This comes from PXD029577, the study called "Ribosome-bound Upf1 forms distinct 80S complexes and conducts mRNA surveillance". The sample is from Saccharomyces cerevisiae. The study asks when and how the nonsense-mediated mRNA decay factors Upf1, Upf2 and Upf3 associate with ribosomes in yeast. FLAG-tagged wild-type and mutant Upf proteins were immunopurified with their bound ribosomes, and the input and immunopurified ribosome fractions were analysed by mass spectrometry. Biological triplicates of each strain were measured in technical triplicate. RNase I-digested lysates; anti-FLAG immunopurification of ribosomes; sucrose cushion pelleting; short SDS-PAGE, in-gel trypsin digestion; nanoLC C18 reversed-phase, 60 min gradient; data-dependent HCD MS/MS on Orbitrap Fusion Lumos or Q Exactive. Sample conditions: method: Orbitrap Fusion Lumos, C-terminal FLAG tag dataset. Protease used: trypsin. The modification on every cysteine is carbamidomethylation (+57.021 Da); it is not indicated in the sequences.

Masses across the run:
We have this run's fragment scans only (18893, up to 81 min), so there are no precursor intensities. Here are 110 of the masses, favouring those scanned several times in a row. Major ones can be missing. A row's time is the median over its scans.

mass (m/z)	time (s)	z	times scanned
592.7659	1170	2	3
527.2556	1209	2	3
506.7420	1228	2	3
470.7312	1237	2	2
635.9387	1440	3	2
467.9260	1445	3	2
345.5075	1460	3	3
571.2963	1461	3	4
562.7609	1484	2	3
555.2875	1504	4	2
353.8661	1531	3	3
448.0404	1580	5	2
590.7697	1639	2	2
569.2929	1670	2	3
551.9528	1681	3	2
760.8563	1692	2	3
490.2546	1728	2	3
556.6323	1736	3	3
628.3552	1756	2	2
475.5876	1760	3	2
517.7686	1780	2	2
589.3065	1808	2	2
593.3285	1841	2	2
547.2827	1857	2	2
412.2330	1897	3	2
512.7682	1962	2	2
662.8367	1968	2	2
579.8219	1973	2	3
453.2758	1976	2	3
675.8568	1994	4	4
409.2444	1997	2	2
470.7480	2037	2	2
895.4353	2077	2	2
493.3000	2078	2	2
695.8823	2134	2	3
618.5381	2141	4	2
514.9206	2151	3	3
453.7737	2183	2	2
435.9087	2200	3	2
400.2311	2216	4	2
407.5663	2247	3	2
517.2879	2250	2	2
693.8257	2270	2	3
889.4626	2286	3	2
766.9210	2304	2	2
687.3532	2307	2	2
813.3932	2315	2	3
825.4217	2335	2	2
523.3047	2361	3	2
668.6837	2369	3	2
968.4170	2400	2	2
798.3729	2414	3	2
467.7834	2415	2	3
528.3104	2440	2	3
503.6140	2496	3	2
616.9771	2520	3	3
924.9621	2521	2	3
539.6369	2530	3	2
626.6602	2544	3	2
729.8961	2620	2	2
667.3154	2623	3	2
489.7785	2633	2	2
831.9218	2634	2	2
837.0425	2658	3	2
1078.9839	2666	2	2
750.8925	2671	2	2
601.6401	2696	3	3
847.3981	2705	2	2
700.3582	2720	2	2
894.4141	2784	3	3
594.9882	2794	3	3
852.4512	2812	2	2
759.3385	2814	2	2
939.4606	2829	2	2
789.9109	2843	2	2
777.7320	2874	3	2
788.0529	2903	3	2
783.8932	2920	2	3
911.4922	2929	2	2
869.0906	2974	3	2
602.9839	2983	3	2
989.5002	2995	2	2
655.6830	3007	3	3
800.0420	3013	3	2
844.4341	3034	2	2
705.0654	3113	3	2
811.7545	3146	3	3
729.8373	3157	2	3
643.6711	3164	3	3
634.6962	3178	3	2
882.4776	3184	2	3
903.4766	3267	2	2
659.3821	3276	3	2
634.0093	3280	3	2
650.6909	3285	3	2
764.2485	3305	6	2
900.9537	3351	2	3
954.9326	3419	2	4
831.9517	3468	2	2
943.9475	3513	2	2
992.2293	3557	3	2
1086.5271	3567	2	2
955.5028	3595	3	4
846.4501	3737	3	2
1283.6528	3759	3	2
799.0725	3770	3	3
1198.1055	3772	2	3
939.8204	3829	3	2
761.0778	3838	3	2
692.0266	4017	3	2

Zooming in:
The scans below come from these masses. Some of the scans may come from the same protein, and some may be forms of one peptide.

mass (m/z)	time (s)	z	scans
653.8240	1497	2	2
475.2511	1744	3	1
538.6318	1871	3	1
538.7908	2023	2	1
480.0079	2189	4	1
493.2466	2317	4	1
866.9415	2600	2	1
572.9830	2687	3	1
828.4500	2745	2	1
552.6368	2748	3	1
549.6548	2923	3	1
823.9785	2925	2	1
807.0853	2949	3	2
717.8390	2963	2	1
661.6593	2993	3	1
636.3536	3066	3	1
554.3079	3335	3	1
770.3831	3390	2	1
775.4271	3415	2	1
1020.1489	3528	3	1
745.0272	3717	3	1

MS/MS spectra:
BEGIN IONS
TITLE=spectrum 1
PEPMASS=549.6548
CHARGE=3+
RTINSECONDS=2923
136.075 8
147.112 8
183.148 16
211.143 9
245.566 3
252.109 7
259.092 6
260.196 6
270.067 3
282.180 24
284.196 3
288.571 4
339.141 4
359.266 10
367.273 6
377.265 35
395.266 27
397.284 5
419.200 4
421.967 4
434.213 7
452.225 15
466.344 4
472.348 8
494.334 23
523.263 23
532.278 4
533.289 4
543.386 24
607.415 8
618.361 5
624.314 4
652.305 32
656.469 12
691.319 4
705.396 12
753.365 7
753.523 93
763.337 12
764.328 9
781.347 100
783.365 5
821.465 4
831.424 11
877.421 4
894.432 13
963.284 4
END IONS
Proposed sequence: HNSIAEEIPIAIVLK
Est. probability: 0.99
Assignments: y1+ at 147.112, internal-IP-CO at 183.148, internal-IP at 211.143, b2+ at 252.109, internal-EE at 259.092, y2+ at 260.196, internal-PIA at 282.180, internal-AIV at 284.196, b3+ at 339.141, y3+ at 359.266, y7++ at 377.265, internal-IPIA at 395.266, internal-IAIV at 397.284, b4-H2O+ at 434.213, b4+ at 452.225, y4+ at 472.348, internal-PIAIV at 494.334, b5+ at 523.263, y5+ at 543.386, internal-PIAIVL at 607.415, a6+ at 624.314, b6+ at 652.305, y6+ at 656.469, y7+ at 753.523, b7-H2O+ at 763.337, b7+ at 781.347, b8+ at 894.432

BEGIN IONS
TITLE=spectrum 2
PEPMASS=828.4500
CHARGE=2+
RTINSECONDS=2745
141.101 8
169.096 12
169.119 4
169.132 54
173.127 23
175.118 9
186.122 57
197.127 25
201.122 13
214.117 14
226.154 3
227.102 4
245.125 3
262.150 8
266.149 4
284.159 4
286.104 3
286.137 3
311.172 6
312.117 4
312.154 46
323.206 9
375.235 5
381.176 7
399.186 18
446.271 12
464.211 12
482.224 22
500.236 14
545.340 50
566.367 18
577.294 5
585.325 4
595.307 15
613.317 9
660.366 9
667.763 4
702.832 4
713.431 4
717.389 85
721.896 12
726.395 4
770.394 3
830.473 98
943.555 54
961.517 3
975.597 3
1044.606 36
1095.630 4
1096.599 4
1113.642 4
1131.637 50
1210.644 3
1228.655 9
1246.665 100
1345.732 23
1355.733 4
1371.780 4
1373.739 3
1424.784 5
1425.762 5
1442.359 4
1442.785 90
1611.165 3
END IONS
Proposed sequence: NVPVDSTILGDVALSR
Est. probability: 0.99
Assignments: internal-VP-CO at 169.132, internal-LS-CO at 173.127, y1+ at 175.118, a2+ at 186.122, internal-VP at 197.127, internal-LS at 201.122, b2+ at 214.117, y2-NH3+ at 245.125, y2+ at 262.150, internal-LGD at 286.137, b3+ at 311.172, internal-PVD at 312.154, y3+ at 375.235, internal-PVDS at 399.186, y4+ at 446.271, internal-PVDST at 500.236, y5+ at 545.340, internal-PVDSTI at 613.317, y6+ at 660.366, y7+ at 717.389, y14++ at 721.896, y8+ at 830.473, y9+ at 943.555, y10+ at 1044.606, y11+ at 1131.637, y12-H2O+ at 1228.655, y12+ at 1246.665, y13+ at 1345.732, y14-H2O+ at 1424.784, y14-NH3+ at 1425.762, y14+ at 1442.785

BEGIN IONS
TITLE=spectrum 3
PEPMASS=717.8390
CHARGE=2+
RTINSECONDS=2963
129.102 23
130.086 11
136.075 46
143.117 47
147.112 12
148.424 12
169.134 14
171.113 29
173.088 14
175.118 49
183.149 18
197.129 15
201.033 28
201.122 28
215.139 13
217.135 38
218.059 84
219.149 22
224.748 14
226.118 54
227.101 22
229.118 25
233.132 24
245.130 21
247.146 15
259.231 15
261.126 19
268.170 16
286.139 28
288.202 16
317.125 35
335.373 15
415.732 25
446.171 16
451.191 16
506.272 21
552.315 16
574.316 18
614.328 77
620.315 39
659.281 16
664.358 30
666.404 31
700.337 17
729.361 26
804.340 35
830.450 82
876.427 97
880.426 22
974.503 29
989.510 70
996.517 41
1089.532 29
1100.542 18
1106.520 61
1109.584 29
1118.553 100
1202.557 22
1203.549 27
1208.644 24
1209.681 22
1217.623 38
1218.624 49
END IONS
Proposed sequence: GCVEIFDYYLR
Est. probability: 0.99
Assignments: Imm-Y at 136.075, y1+ at 175.118, b2+ at 218.059, y2+ at 288.202, b3+ at 317.125, b4+ at 446.171, y4+ at 614.328, y5+ at 729.361, y6+ at 876.427, y7+ at 989.510, y8-H2O+ at 1100.542, y8+ at 1118.553, y9+ at 1217.623, y9+ M+1 at 1218.624

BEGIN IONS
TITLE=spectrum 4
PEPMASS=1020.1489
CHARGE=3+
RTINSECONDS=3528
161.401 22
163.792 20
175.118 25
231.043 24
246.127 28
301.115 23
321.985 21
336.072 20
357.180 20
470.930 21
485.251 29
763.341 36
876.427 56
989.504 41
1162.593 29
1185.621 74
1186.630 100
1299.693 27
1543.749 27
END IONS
Proposed sequence: EALGSM(+15.99)GNDAPLACLNENPVLLYDYFR
Est. probability: 0.90
Assignments: y1+ at 175.118, internal-NDA at 301.115, y3+ at 485.251, y5+ at 763.341, y6+ at 876.427, y7+ at 989.504, y9+ at 1185.621, y9+ M+1 at 1186.630, y10+ at 1299.693

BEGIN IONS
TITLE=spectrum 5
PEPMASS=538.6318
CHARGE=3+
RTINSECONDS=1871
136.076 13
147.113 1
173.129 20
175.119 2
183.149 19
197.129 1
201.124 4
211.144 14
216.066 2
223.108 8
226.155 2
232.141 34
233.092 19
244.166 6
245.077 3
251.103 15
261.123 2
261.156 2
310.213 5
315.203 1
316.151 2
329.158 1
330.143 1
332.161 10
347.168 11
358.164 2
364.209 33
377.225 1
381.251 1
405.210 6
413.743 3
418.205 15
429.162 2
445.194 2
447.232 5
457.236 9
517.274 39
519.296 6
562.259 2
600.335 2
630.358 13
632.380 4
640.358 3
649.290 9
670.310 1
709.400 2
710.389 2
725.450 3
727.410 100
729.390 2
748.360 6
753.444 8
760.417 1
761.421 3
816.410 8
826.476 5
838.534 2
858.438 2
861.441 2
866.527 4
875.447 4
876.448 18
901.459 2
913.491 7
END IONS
Proposed sequence: ICRPLIIVSDGQSR
Est. probability: 0.90
Assignments: y1+ at 175.119, b6++ at 377.225, y4+ at 447.232, y5+ at 562.259, b5+ at 640.358, y6+ at 649.290, a6+ at 725.450, y7+ at 748.360, b6+ at 753.444, a7+ at 838.534, y8+ at 861.441, b7+ at 866.527

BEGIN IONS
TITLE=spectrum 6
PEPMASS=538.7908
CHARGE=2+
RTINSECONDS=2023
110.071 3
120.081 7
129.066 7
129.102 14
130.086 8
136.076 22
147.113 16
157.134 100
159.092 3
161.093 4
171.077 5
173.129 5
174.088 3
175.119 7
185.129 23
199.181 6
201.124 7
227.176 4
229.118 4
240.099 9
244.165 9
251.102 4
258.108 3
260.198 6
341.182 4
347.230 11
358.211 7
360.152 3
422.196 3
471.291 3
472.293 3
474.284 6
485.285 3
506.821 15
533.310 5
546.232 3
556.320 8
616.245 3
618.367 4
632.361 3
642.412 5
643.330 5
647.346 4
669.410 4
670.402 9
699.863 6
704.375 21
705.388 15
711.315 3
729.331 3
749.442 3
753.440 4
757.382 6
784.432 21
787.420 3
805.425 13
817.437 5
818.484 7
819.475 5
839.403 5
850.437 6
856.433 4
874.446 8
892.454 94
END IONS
Proposed sequence: AISTGNWSLK
Est. probability: 0.99
Assignments: y1-H2O+ at 129.102, y1-NH3+ at 130.086, y1+ at 147.113, a2+ at 157.134, Imm-W at 159.092, internal-IS-CO at 173.129, b2+ at 185.129, internal-IS at 201.124, a3+ at 244.165, y2+ at 260.198, y3+ at 347.230, internal-STGN at 360.152, y4+ at 533.310, y6+ at 704.375, y7+ at 805.425, y8-H2O+ at 874.446, y8+ at 892.454

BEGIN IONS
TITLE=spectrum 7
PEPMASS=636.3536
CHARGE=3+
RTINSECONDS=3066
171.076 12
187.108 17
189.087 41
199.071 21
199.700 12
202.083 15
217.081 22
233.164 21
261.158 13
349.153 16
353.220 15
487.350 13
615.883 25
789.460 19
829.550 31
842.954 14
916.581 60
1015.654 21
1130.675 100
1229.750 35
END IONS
Proposed sequence: DTNSFLVDVSTLQVLKK
Est. probability: 0.90
Assignments: internal-VS at 187.108, a2+ at 189.087, b2-H2O+ at 199.071, internal-NS at 202.083, b2+ at 217.081, internal-FL-CO at 233.164, internal-FL at 261.158, internal-NSF at 349.153, y7+ at 829.550, y8+ at 916.581, y9+ at 1015.654, y10+ at 1130.675, y11+ at 1229.750

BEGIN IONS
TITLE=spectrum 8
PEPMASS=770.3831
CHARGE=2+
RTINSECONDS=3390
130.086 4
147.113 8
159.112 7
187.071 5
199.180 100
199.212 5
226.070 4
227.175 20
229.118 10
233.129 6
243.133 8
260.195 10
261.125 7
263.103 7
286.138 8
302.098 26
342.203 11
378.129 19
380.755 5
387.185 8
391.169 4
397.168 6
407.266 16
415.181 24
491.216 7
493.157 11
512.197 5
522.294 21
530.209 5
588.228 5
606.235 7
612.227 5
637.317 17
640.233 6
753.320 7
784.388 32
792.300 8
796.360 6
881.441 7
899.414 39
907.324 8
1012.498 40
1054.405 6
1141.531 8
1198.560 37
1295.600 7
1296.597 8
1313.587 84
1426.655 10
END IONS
Proposed sequence: LLDGELDFDDFLK
Est. probability: 0.99
Assignments: y1-NH3+ at 130.086, y1+ at 147.113, internal-GE at 187.071, a2+ at 199.180, b2+ at 227.175, internal-LD at 229.118, internal-EL at 243.133, y2+ at 260.195, internal-DF at 263.103, internal-LDG at 286.138, internal-DGE at 302.098, b3+ at 342.203, internal-DFD at 378.129, y3+ at 407.266, internal-LDGE at 415.181, internal-LDFD at 491.216, internal-DFDD at 493.157, y4+ at 522.294, y5+ at 637.317, y6+ at 784.388, y7+ at 899.414, y8+ at 1012.498, y9+ at 1141.531, y10+ at 1198.560, y11+ at 1313.587, y12+ at 1426.655

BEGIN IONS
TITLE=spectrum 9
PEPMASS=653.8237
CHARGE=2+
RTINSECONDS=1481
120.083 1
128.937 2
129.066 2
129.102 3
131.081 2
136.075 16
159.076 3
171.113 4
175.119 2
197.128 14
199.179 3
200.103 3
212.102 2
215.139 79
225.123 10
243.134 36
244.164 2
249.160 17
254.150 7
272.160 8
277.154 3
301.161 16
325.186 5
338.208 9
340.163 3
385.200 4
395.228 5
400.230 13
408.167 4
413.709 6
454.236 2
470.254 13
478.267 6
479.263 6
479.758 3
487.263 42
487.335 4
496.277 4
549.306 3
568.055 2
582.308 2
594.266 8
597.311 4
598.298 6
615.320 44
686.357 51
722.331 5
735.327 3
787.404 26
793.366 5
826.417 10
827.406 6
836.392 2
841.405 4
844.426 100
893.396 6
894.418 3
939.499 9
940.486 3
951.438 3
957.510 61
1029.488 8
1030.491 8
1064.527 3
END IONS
Proposed sequence: RGSVSRSNDSNK
Est. probability: 0.30
Assignments: y1-H2O+ at 129.102, b3+ at 301.161, b4+ at 400.230, b5+ at 487.263, b8-H2O+ at 826.417, b8-NH3+ at 827.406, b8+ at 844.426, b10-NH3+ at 1029.488, b10-NH3+ M+1 at 1030.491

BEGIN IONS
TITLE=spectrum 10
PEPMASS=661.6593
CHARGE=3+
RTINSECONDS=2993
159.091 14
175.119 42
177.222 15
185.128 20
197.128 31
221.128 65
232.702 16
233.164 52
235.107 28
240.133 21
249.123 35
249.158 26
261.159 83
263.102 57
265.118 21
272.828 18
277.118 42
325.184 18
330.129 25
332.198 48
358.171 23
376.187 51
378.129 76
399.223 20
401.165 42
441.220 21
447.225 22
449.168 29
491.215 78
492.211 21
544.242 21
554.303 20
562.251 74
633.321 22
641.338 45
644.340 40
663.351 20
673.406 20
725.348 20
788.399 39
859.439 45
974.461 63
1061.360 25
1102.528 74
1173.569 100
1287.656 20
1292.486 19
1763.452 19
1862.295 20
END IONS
Proposed sequence: GVTFEYLAQDAFSLHER
Est. probability: 0.99
Assignments: y1+ at 175.119, b3-H2O+ at 240.133, y3+ at 441.220, y4+ at 554.303, y5+ at 641.338, y12++ at 725.348, y6+ at 788.399, y7+ at 859.439, y8+ at 974.461, y9+ at 1102.528, y10+ at 1173.569

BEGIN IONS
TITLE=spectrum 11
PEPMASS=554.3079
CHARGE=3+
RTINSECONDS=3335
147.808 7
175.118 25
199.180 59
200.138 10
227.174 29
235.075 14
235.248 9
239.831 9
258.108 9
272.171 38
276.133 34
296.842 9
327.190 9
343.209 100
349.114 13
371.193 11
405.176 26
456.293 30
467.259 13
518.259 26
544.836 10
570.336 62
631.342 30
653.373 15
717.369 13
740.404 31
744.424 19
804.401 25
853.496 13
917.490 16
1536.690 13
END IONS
Proposed sequence: LLFQELLSM(+15.99)NIAPR
Est. probability: 0.99
Assignments: y1+ at 175.118, a2+ at 199.180, b2+ at 227.174, internal-SM(+15.99) at 235.075, internal-QE at 258.108, y2+ at 272.171, internal-FQ at 276.133, y3+ at 343.209, internal-SM(+15.99)N at 349.114, internal-QEL at 371.193, internal-FQE at 405.176, y4+ at 456.293, internal-LFQE at 518.259, y5+ at 570.336, b5+ at 631.342, y6-CH4SO+ at 653.373, y6+ at 717.369, y7-CH4SO+ at 740.404, b6+ at 744.424, y7+ at 804.401, y8+ at 917.490

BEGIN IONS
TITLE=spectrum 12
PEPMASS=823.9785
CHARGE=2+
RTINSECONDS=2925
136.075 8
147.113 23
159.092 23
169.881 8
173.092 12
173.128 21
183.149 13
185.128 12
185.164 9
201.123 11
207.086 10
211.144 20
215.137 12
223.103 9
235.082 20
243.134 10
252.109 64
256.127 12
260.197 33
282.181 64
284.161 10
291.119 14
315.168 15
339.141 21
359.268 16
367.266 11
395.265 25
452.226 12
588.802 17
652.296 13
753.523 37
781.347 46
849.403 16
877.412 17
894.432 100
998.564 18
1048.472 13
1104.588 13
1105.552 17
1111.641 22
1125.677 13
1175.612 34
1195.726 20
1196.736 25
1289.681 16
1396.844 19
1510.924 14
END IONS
Same neutral mass as scan 1, at another charge and at about the same time. Recurring here: that scan's b3+, b4+, b7+, b8+, y1+, y2+, y3+ and y7+.
Proposed sequence: HNSIAEEIPIAIVLK
Est. probability: 0.99
Assignments: y1+ at 147.113, internal-SI-CO at 173.128, internal-IP-CO at 183.149, internal-IA at 185.128, internal-SI at 201.123, internal-IP at 211.144, internal-EI-CO at 215.137, b2-NH3+ at 235.082, internal-EI at 243.134, b2+ at 252.109, y2+ at 260.197, internal-PIA at 282.181, internal-NSI at 315.168, b3+ at 339.141, y3+ at 359.268, internal-IPIA at 395.265, b4+ at 452.226, y7+ at 753.523, b7+ at 781.347, b8-NH3+ at 877.412, b8+ at 894.432, b11+ at 1175.612, y11+ at 1195.726, y11+ M+1 at 1196.736

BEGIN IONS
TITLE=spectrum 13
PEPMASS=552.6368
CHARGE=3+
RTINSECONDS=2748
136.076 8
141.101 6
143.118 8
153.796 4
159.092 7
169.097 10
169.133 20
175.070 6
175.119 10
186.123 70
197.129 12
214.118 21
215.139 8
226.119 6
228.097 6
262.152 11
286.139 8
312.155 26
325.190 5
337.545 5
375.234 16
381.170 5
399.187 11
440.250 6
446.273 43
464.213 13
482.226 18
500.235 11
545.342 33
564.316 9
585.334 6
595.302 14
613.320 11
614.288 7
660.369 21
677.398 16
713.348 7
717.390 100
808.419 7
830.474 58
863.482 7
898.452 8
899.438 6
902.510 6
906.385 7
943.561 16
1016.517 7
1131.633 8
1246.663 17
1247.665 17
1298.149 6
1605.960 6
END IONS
Same neutral mass as scan 2, at another charge and at about the same time. Recurring here: scan 2's y4+, y5+, y6+, y7+, y8+, y9+, y11+ and y12+.
Proposed sequence: NVPVDSTILGDVALSR
Est. probability: 0.99
Assignments: internal-VP-CO at 169.133, y1+ at 175.119, a2+ at 186.123, internal-VP at 197.129, b2+ at 214.118, internal-TI at 215.139, y2+ at 262.152, internal-LGD at 286.139, internal-PVD at 312.155, y3+ at 375.234, internal-PVDS at 399.187, y4+ at 446.273, internal-PVDST at 500.235, y5+ at 545.342, internal-PVDSTI at 613.320, y6+ at 660.369, b7+ at 713.348, y7+ at 717.390, b8-H2O+ at 808.419, y8+ at 830.474, y9+ at 943.561, y11+ at 1131.633, y12+ at 1246.663, y12+ M+1 at 1247.665

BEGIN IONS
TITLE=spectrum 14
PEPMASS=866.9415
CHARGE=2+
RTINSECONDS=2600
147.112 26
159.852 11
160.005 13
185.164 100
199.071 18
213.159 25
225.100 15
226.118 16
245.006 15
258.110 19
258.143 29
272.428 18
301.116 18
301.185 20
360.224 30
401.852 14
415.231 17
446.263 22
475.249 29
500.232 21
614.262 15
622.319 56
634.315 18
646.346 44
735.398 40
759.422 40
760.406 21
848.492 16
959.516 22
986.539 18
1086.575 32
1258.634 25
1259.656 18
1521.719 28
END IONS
Proposed sequence: LVGENDEQLLFDNVK
Est. probability: 0.99
Assignments: y1+ at 147.112, a2+ at 185.164, b2+ at 213.159, internal-EQ at 258.110, internal-GEN at 301.116, y3+ at 360.224, y4+ at 475.249, y5+ at 622.319, y6+ at 735.398, y7+ at 848.492, y8-NH3+ at 959.516, b11+ at 1258.634

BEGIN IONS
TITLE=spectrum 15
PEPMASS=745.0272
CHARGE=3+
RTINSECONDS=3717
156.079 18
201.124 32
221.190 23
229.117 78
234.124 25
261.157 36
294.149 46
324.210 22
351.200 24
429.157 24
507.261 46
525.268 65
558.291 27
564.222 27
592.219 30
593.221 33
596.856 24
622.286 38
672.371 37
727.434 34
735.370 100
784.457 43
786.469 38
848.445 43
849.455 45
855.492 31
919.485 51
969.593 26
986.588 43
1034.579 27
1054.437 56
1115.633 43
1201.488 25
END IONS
Proposed sequence: VEFSPCGNYFLAILDNVM(+15.99)K
Est. probability: 0.99
Assignments: a2+ at 201.124, b2+ at 229.117, internal-FL at 261.157, y2+ at 294.149, internal-PCGN at 429.157, y4+ at 507.261, y5-CH4SO+ at 558.291, internal-PCGNY at 592.219, y5+ at 622.286, y6+ at 735.370, y7-CH4SO+ at 784.457, y7+ at 848.445, y7+ M+1 at 849.455, y8-CH4SO+ at 855.492, y8+ at 919.485, b9+ at 1054.437, b10+ at 1201.488

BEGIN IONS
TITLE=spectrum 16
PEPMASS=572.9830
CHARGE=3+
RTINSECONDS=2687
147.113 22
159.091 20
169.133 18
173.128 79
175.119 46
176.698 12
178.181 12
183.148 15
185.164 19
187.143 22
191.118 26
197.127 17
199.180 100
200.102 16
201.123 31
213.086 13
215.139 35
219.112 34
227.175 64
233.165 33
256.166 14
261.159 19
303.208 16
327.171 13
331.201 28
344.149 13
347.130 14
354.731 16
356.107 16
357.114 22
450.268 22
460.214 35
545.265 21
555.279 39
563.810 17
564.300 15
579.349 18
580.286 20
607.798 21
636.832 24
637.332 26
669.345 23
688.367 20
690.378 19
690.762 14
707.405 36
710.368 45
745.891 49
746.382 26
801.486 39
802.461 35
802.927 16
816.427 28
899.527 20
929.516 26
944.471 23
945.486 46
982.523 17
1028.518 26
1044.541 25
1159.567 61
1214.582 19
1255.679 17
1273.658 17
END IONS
Proposed sequence: ILAFLDDLQEQQKR
Est. probability: 0.99
Assignments: y1+ at 175.119, a2+ at 199.180, b2+ at 227.175, y2+ at 303.208, y9++ at 580.286, y10++ at 636.832, y10++ M+1 at 637.332, y5+ at 688.367, y11++ at 710.368, y12++ at 745.891, y6+ at 816.427, y7+ at 929.516, y8+ at 1044.541, y9+ at 1159.567

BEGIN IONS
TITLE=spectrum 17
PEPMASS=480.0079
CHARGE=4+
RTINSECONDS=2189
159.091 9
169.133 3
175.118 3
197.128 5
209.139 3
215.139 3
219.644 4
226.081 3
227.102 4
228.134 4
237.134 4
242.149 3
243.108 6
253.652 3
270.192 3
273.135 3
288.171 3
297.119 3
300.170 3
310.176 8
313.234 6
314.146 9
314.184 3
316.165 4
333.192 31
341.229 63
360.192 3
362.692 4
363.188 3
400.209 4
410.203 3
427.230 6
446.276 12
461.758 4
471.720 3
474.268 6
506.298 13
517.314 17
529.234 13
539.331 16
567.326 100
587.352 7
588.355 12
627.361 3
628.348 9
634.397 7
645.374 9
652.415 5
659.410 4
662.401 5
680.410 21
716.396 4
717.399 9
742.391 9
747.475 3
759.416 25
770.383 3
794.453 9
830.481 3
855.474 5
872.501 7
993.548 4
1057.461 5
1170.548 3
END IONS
Proposed sequence: HVKDEAFDDLLKPVYK
Est. probability: 0.90
Assignments: a2+ at 209.139, b2+ at 237.134, y4++ at 253.652, y2+ at 310.176, b8++ at 471.720, y4+ at 506.298, b9++ at 529.234, y5+ at 634.397, y6+ at 747.475, b9+ at 1057.461, b10+ at 1170.548
Probable co-eluting peptide: GALELALDR (2+), giving y1+ at 175.118, b3+ at 242.149, y4+ at 474.268, y5+ at 587.352, y6+ at 716.396

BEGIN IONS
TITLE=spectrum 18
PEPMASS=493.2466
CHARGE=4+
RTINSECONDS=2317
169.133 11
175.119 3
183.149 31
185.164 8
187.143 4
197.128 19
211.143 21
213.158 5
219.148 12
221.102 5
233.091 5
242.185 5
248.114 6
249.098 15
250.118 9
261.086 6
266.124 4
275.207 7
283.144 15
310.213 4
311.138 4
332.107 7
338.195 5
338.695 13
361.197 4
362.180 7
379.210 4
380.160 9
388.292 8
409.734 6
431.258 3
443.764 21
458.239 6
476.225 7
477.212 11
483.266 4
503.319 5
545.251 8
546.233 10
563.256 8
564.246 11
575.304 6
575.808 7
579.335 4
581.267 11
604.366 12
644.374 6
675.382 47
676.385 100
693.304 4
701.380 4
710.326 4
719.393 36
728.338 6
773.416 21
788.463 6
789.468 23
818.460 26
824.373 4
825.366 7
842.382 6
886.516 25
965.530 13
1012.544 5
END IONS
Proposed sequence: QHLDSFNYFVDTDLKK
Est. probability: 0.99
Assignments: b2-H2O+ at 248.114, b2-NH3+ at 249.098, b2+ at 266.124, y2+ at 275.207, internal-DTD at 332.107, b3-H2O+ at 361.197, b3-NH3+ at 362.180, b3+ at 379.210, y3+ at 388.292, y7++ at 409.734, b4-H2O+ at 476.225, b4-NH3+ at 477.212, y8++ at 483.266, y4+ at 503.319, b5-H2O+ at 563.256, b5-NH3+ at 564.246, b5+ at 581.267, y5+ at 604.366, y6-H2O+ at 701.380, b6-H2O+ at 710.326, y6+ at 719.393, b6+ at 728.338, y7+ at 818.460, b7-H2O+ at 824.373, b7+ at 842.382, y8+ at 965.530
Probable co-eluting peptide: VPLPFNVAK (2+), giving b2+ at 197.128, b3+ at 310.213, y4+ at 431.258, y6+ at 675.382, y7+ at 788.463

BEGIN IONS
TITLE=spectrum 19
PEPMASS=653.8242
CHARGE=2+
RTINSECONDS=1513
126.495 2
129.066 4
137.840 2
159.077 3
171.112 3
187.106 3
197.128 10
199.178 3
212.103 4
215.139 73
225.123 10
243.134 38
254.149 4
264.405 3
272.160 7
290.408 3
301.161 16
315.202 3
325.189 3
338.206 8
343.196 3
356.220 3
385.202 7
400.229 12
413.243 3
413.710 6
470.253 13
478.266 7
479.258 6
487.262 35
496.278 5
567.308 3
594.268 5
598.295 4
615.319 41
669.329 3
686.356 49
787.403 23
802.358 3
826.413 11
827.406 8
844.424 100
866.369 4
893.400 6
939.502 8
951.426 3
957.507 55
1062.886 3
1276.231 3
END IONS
Proposed sequence: RGSVSRSNDSNK
Est. probability: 0.80
Assignments: b3+ at 301.161, b4+ at 400.229, b8-H2O++ at 413.710, b5+ at 487.262, b8-H2O+ at 826.413, b8-NH3+ at 827.406, b8+ at 844.424

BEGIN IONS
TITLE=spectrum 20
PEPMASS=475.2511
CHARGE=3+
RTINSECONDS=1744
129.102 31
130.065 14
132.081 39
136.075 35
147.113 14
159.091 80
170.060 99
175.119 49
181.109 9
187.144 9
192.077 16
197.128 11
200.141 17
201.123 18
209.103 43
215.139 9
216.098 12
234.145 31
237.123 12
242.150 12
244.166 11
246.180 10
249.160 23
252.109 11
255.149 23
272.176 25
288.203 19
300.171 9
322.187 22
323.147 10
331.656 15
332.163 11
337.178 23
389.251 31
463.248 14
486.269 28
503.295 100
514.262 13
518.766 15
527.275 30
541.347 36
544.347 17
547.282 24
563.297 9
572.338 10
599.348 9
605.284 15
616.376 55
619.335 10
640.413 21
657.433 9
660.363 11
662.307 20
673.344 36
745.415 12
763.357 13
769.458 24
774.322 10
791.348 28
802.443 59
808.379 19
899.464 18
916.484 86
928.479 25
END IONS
Proposed sequence: WLAHNGEINTLR
Est. probability: 0.99
Assignments: Imm-W at 159.091, y1+ at 175.119, internal-AH-CO at 181.109, internal-TL-CO at 187.144, internal-TL-H2O at 197.128, internal-AH at 209.103, internal-TL at 215.139, internal-NT at 216.098, internal-HN at 252.109, a2+ at 272.176, y2+ at 288.203, b2+ at 300.171, internal-LAH at 322.187, internal-AHN at 323.147, b6-NH3++ at 331.656, y3+ at 389.251, y4-NH3+ at 486.269, y4+ at 503.295, y9-NH3++ at 518.766, y9++ at 527.275, y5-NH3+ at 599.348, b5-NH3+ at 605.284, y5+ at 616.376, y11++ at 619.335, b6-NH3+ at 662.307, y6+ at 745.415, b7-NH3+ at 791.348, y7+ at 802.443, b7+ at 808.379, y8-NH3+ at 899.464, y8+ at 916.484

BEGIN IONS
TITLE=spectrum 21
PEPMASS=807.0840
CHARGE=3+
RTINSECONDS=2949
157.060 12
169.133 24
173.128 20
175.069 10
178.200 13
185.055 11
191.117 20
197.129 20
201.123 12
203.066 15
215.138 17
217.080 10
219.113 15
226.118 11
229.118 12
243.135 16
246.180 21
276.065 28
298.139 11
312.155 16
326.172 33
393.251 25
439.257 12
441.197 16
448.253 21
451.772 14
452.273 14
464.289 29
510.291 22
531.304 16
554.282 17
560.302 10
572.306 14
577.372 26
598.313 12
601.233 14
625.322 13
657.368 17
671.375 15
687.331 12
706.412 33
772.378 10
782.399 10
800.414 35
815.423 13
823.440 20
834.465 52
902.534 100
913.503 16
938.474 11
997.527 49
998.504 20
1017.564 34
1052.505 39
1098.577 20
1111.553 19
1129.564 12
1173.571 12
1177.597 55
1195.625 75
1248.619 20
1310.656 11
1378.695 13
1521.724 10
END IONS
Proposed sequence: INKDTVELESLCDPVEIAFVK
Est. probability: 0.99
Assignments: y3++ at 197.129, y2+ at 246.180, internal-DPV at 312.155, internal-PVE at 326.172, y3+ at 393.251, internal-PVEI at 439.257, internal-DPVE at 441.197, b8-H2O++ at 448.253, y8++ at 451.772, y8++ M+1 at 452.273, y4+ at 464.289, internal-PVEIA at 510.291, b5+ at 572.306, y5+ at 577.372, b6+ at 671.375, y6+ at 706.412, b7-H2O+ at 782.399, b7+ at 800.414, y8+ at 902.534, b8+ at 913.503, y9+ at 1017.564, y10+ at 1177.597

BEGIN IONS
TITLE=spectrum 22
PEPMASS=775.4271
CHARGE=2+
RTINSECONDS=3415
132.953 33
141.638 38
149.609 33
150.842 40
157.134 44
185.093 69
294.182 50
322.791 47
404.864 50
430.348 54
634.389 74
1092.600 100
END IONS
Proposed sequence: LATTATDEILNLFK
Est. probability: 0.60
Assignments: a2+ at 157.134, y2+ at 294.182, y5+ at 634.389, y9+ at 1092.600

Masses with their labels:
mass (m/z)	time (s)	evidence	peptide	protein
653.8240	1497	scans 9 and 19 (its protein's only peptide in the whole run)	RGSVSRSNDSNK (uncertain)	HOS4, if the peptide is right (rests on one peptide)
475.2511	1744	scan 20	WLAHNGEINTLR	GLT1
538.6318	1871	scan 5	ICRPLIIVSDGQSR	RET1
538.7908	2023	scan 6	AISTGNWSLK	RET1
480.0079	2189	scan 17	HVKDEAFDDLLKPVYK	RET1
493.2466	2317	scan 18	QHLDSFNYFVDTDLKK	RET1
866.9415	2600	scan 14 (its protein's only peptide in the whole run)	LVGENDEQLLFDNVK	HAL9 (rests on one peptide)
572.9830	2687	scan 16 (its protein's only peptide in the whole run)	ILAFLDDLQEQQKR	CAD1 (rests on one peptide)
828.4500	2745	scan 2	NVPVDSTILGDVALSR	GLT1
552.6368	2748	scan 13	NVPVDSTILGDVALSR	GLT1
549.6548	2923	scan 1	HNSIAEEIPIAIVLK	RET1
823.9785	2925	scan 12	HNSIAEEIPIAIVLK	RET1
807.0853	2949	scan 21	INKDTVELESLCDPVEIAFVK	GLT1
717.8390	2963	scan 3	GCVEIFDYYLR	ERG9
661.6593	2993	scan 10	GVTFEYLAQDAFSLHER	GLT1
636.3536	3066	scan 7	DTNSFLVDVSTLQVLKK	TIF34
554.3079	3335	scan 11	LLFQELLSM(+15.99)NIAPR	RET1
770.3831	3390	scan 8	LLDGELDFDDFLK	RET1
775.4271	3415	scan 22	LATTATDEILNLFK (uncertain)	ICE2, if the peptide is right
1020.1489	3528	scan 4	EALGSM(+15.99)GNDAPLACLNENPVLLYDYFR	GLT1
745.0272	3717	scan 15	VEFSPCGNYFLAILDNVM(+15.99)K	TIF34

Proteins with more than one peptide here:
- Scans 1, 5, 6, 8, 11, 12, 17 and 18: 7 peptides of DNA-directed RNA polymerase III subunit RPC2 (RET1, P22276). These scans cover residues 15-30, 60-75, 244-258, 436-445, 608-621, 630-642 and 1127-1140 of its 1149 residues.
- Scans 2, 4, 10, 13, 20 and 21: 5 peptides of Glutamate synthase [NADH] (GLT1, Q12680). These scans cover residues 166-181, 287-298, 539-565, 824-840 and 1493-1513 of its 2145 residues.
- Scans 7 and 15: 2 peptides of Eukaryotic translation initiation factor 3 subunit I (TIF34, P40217). These scans cover residues 99-117 and 217-233 of its 347 residues.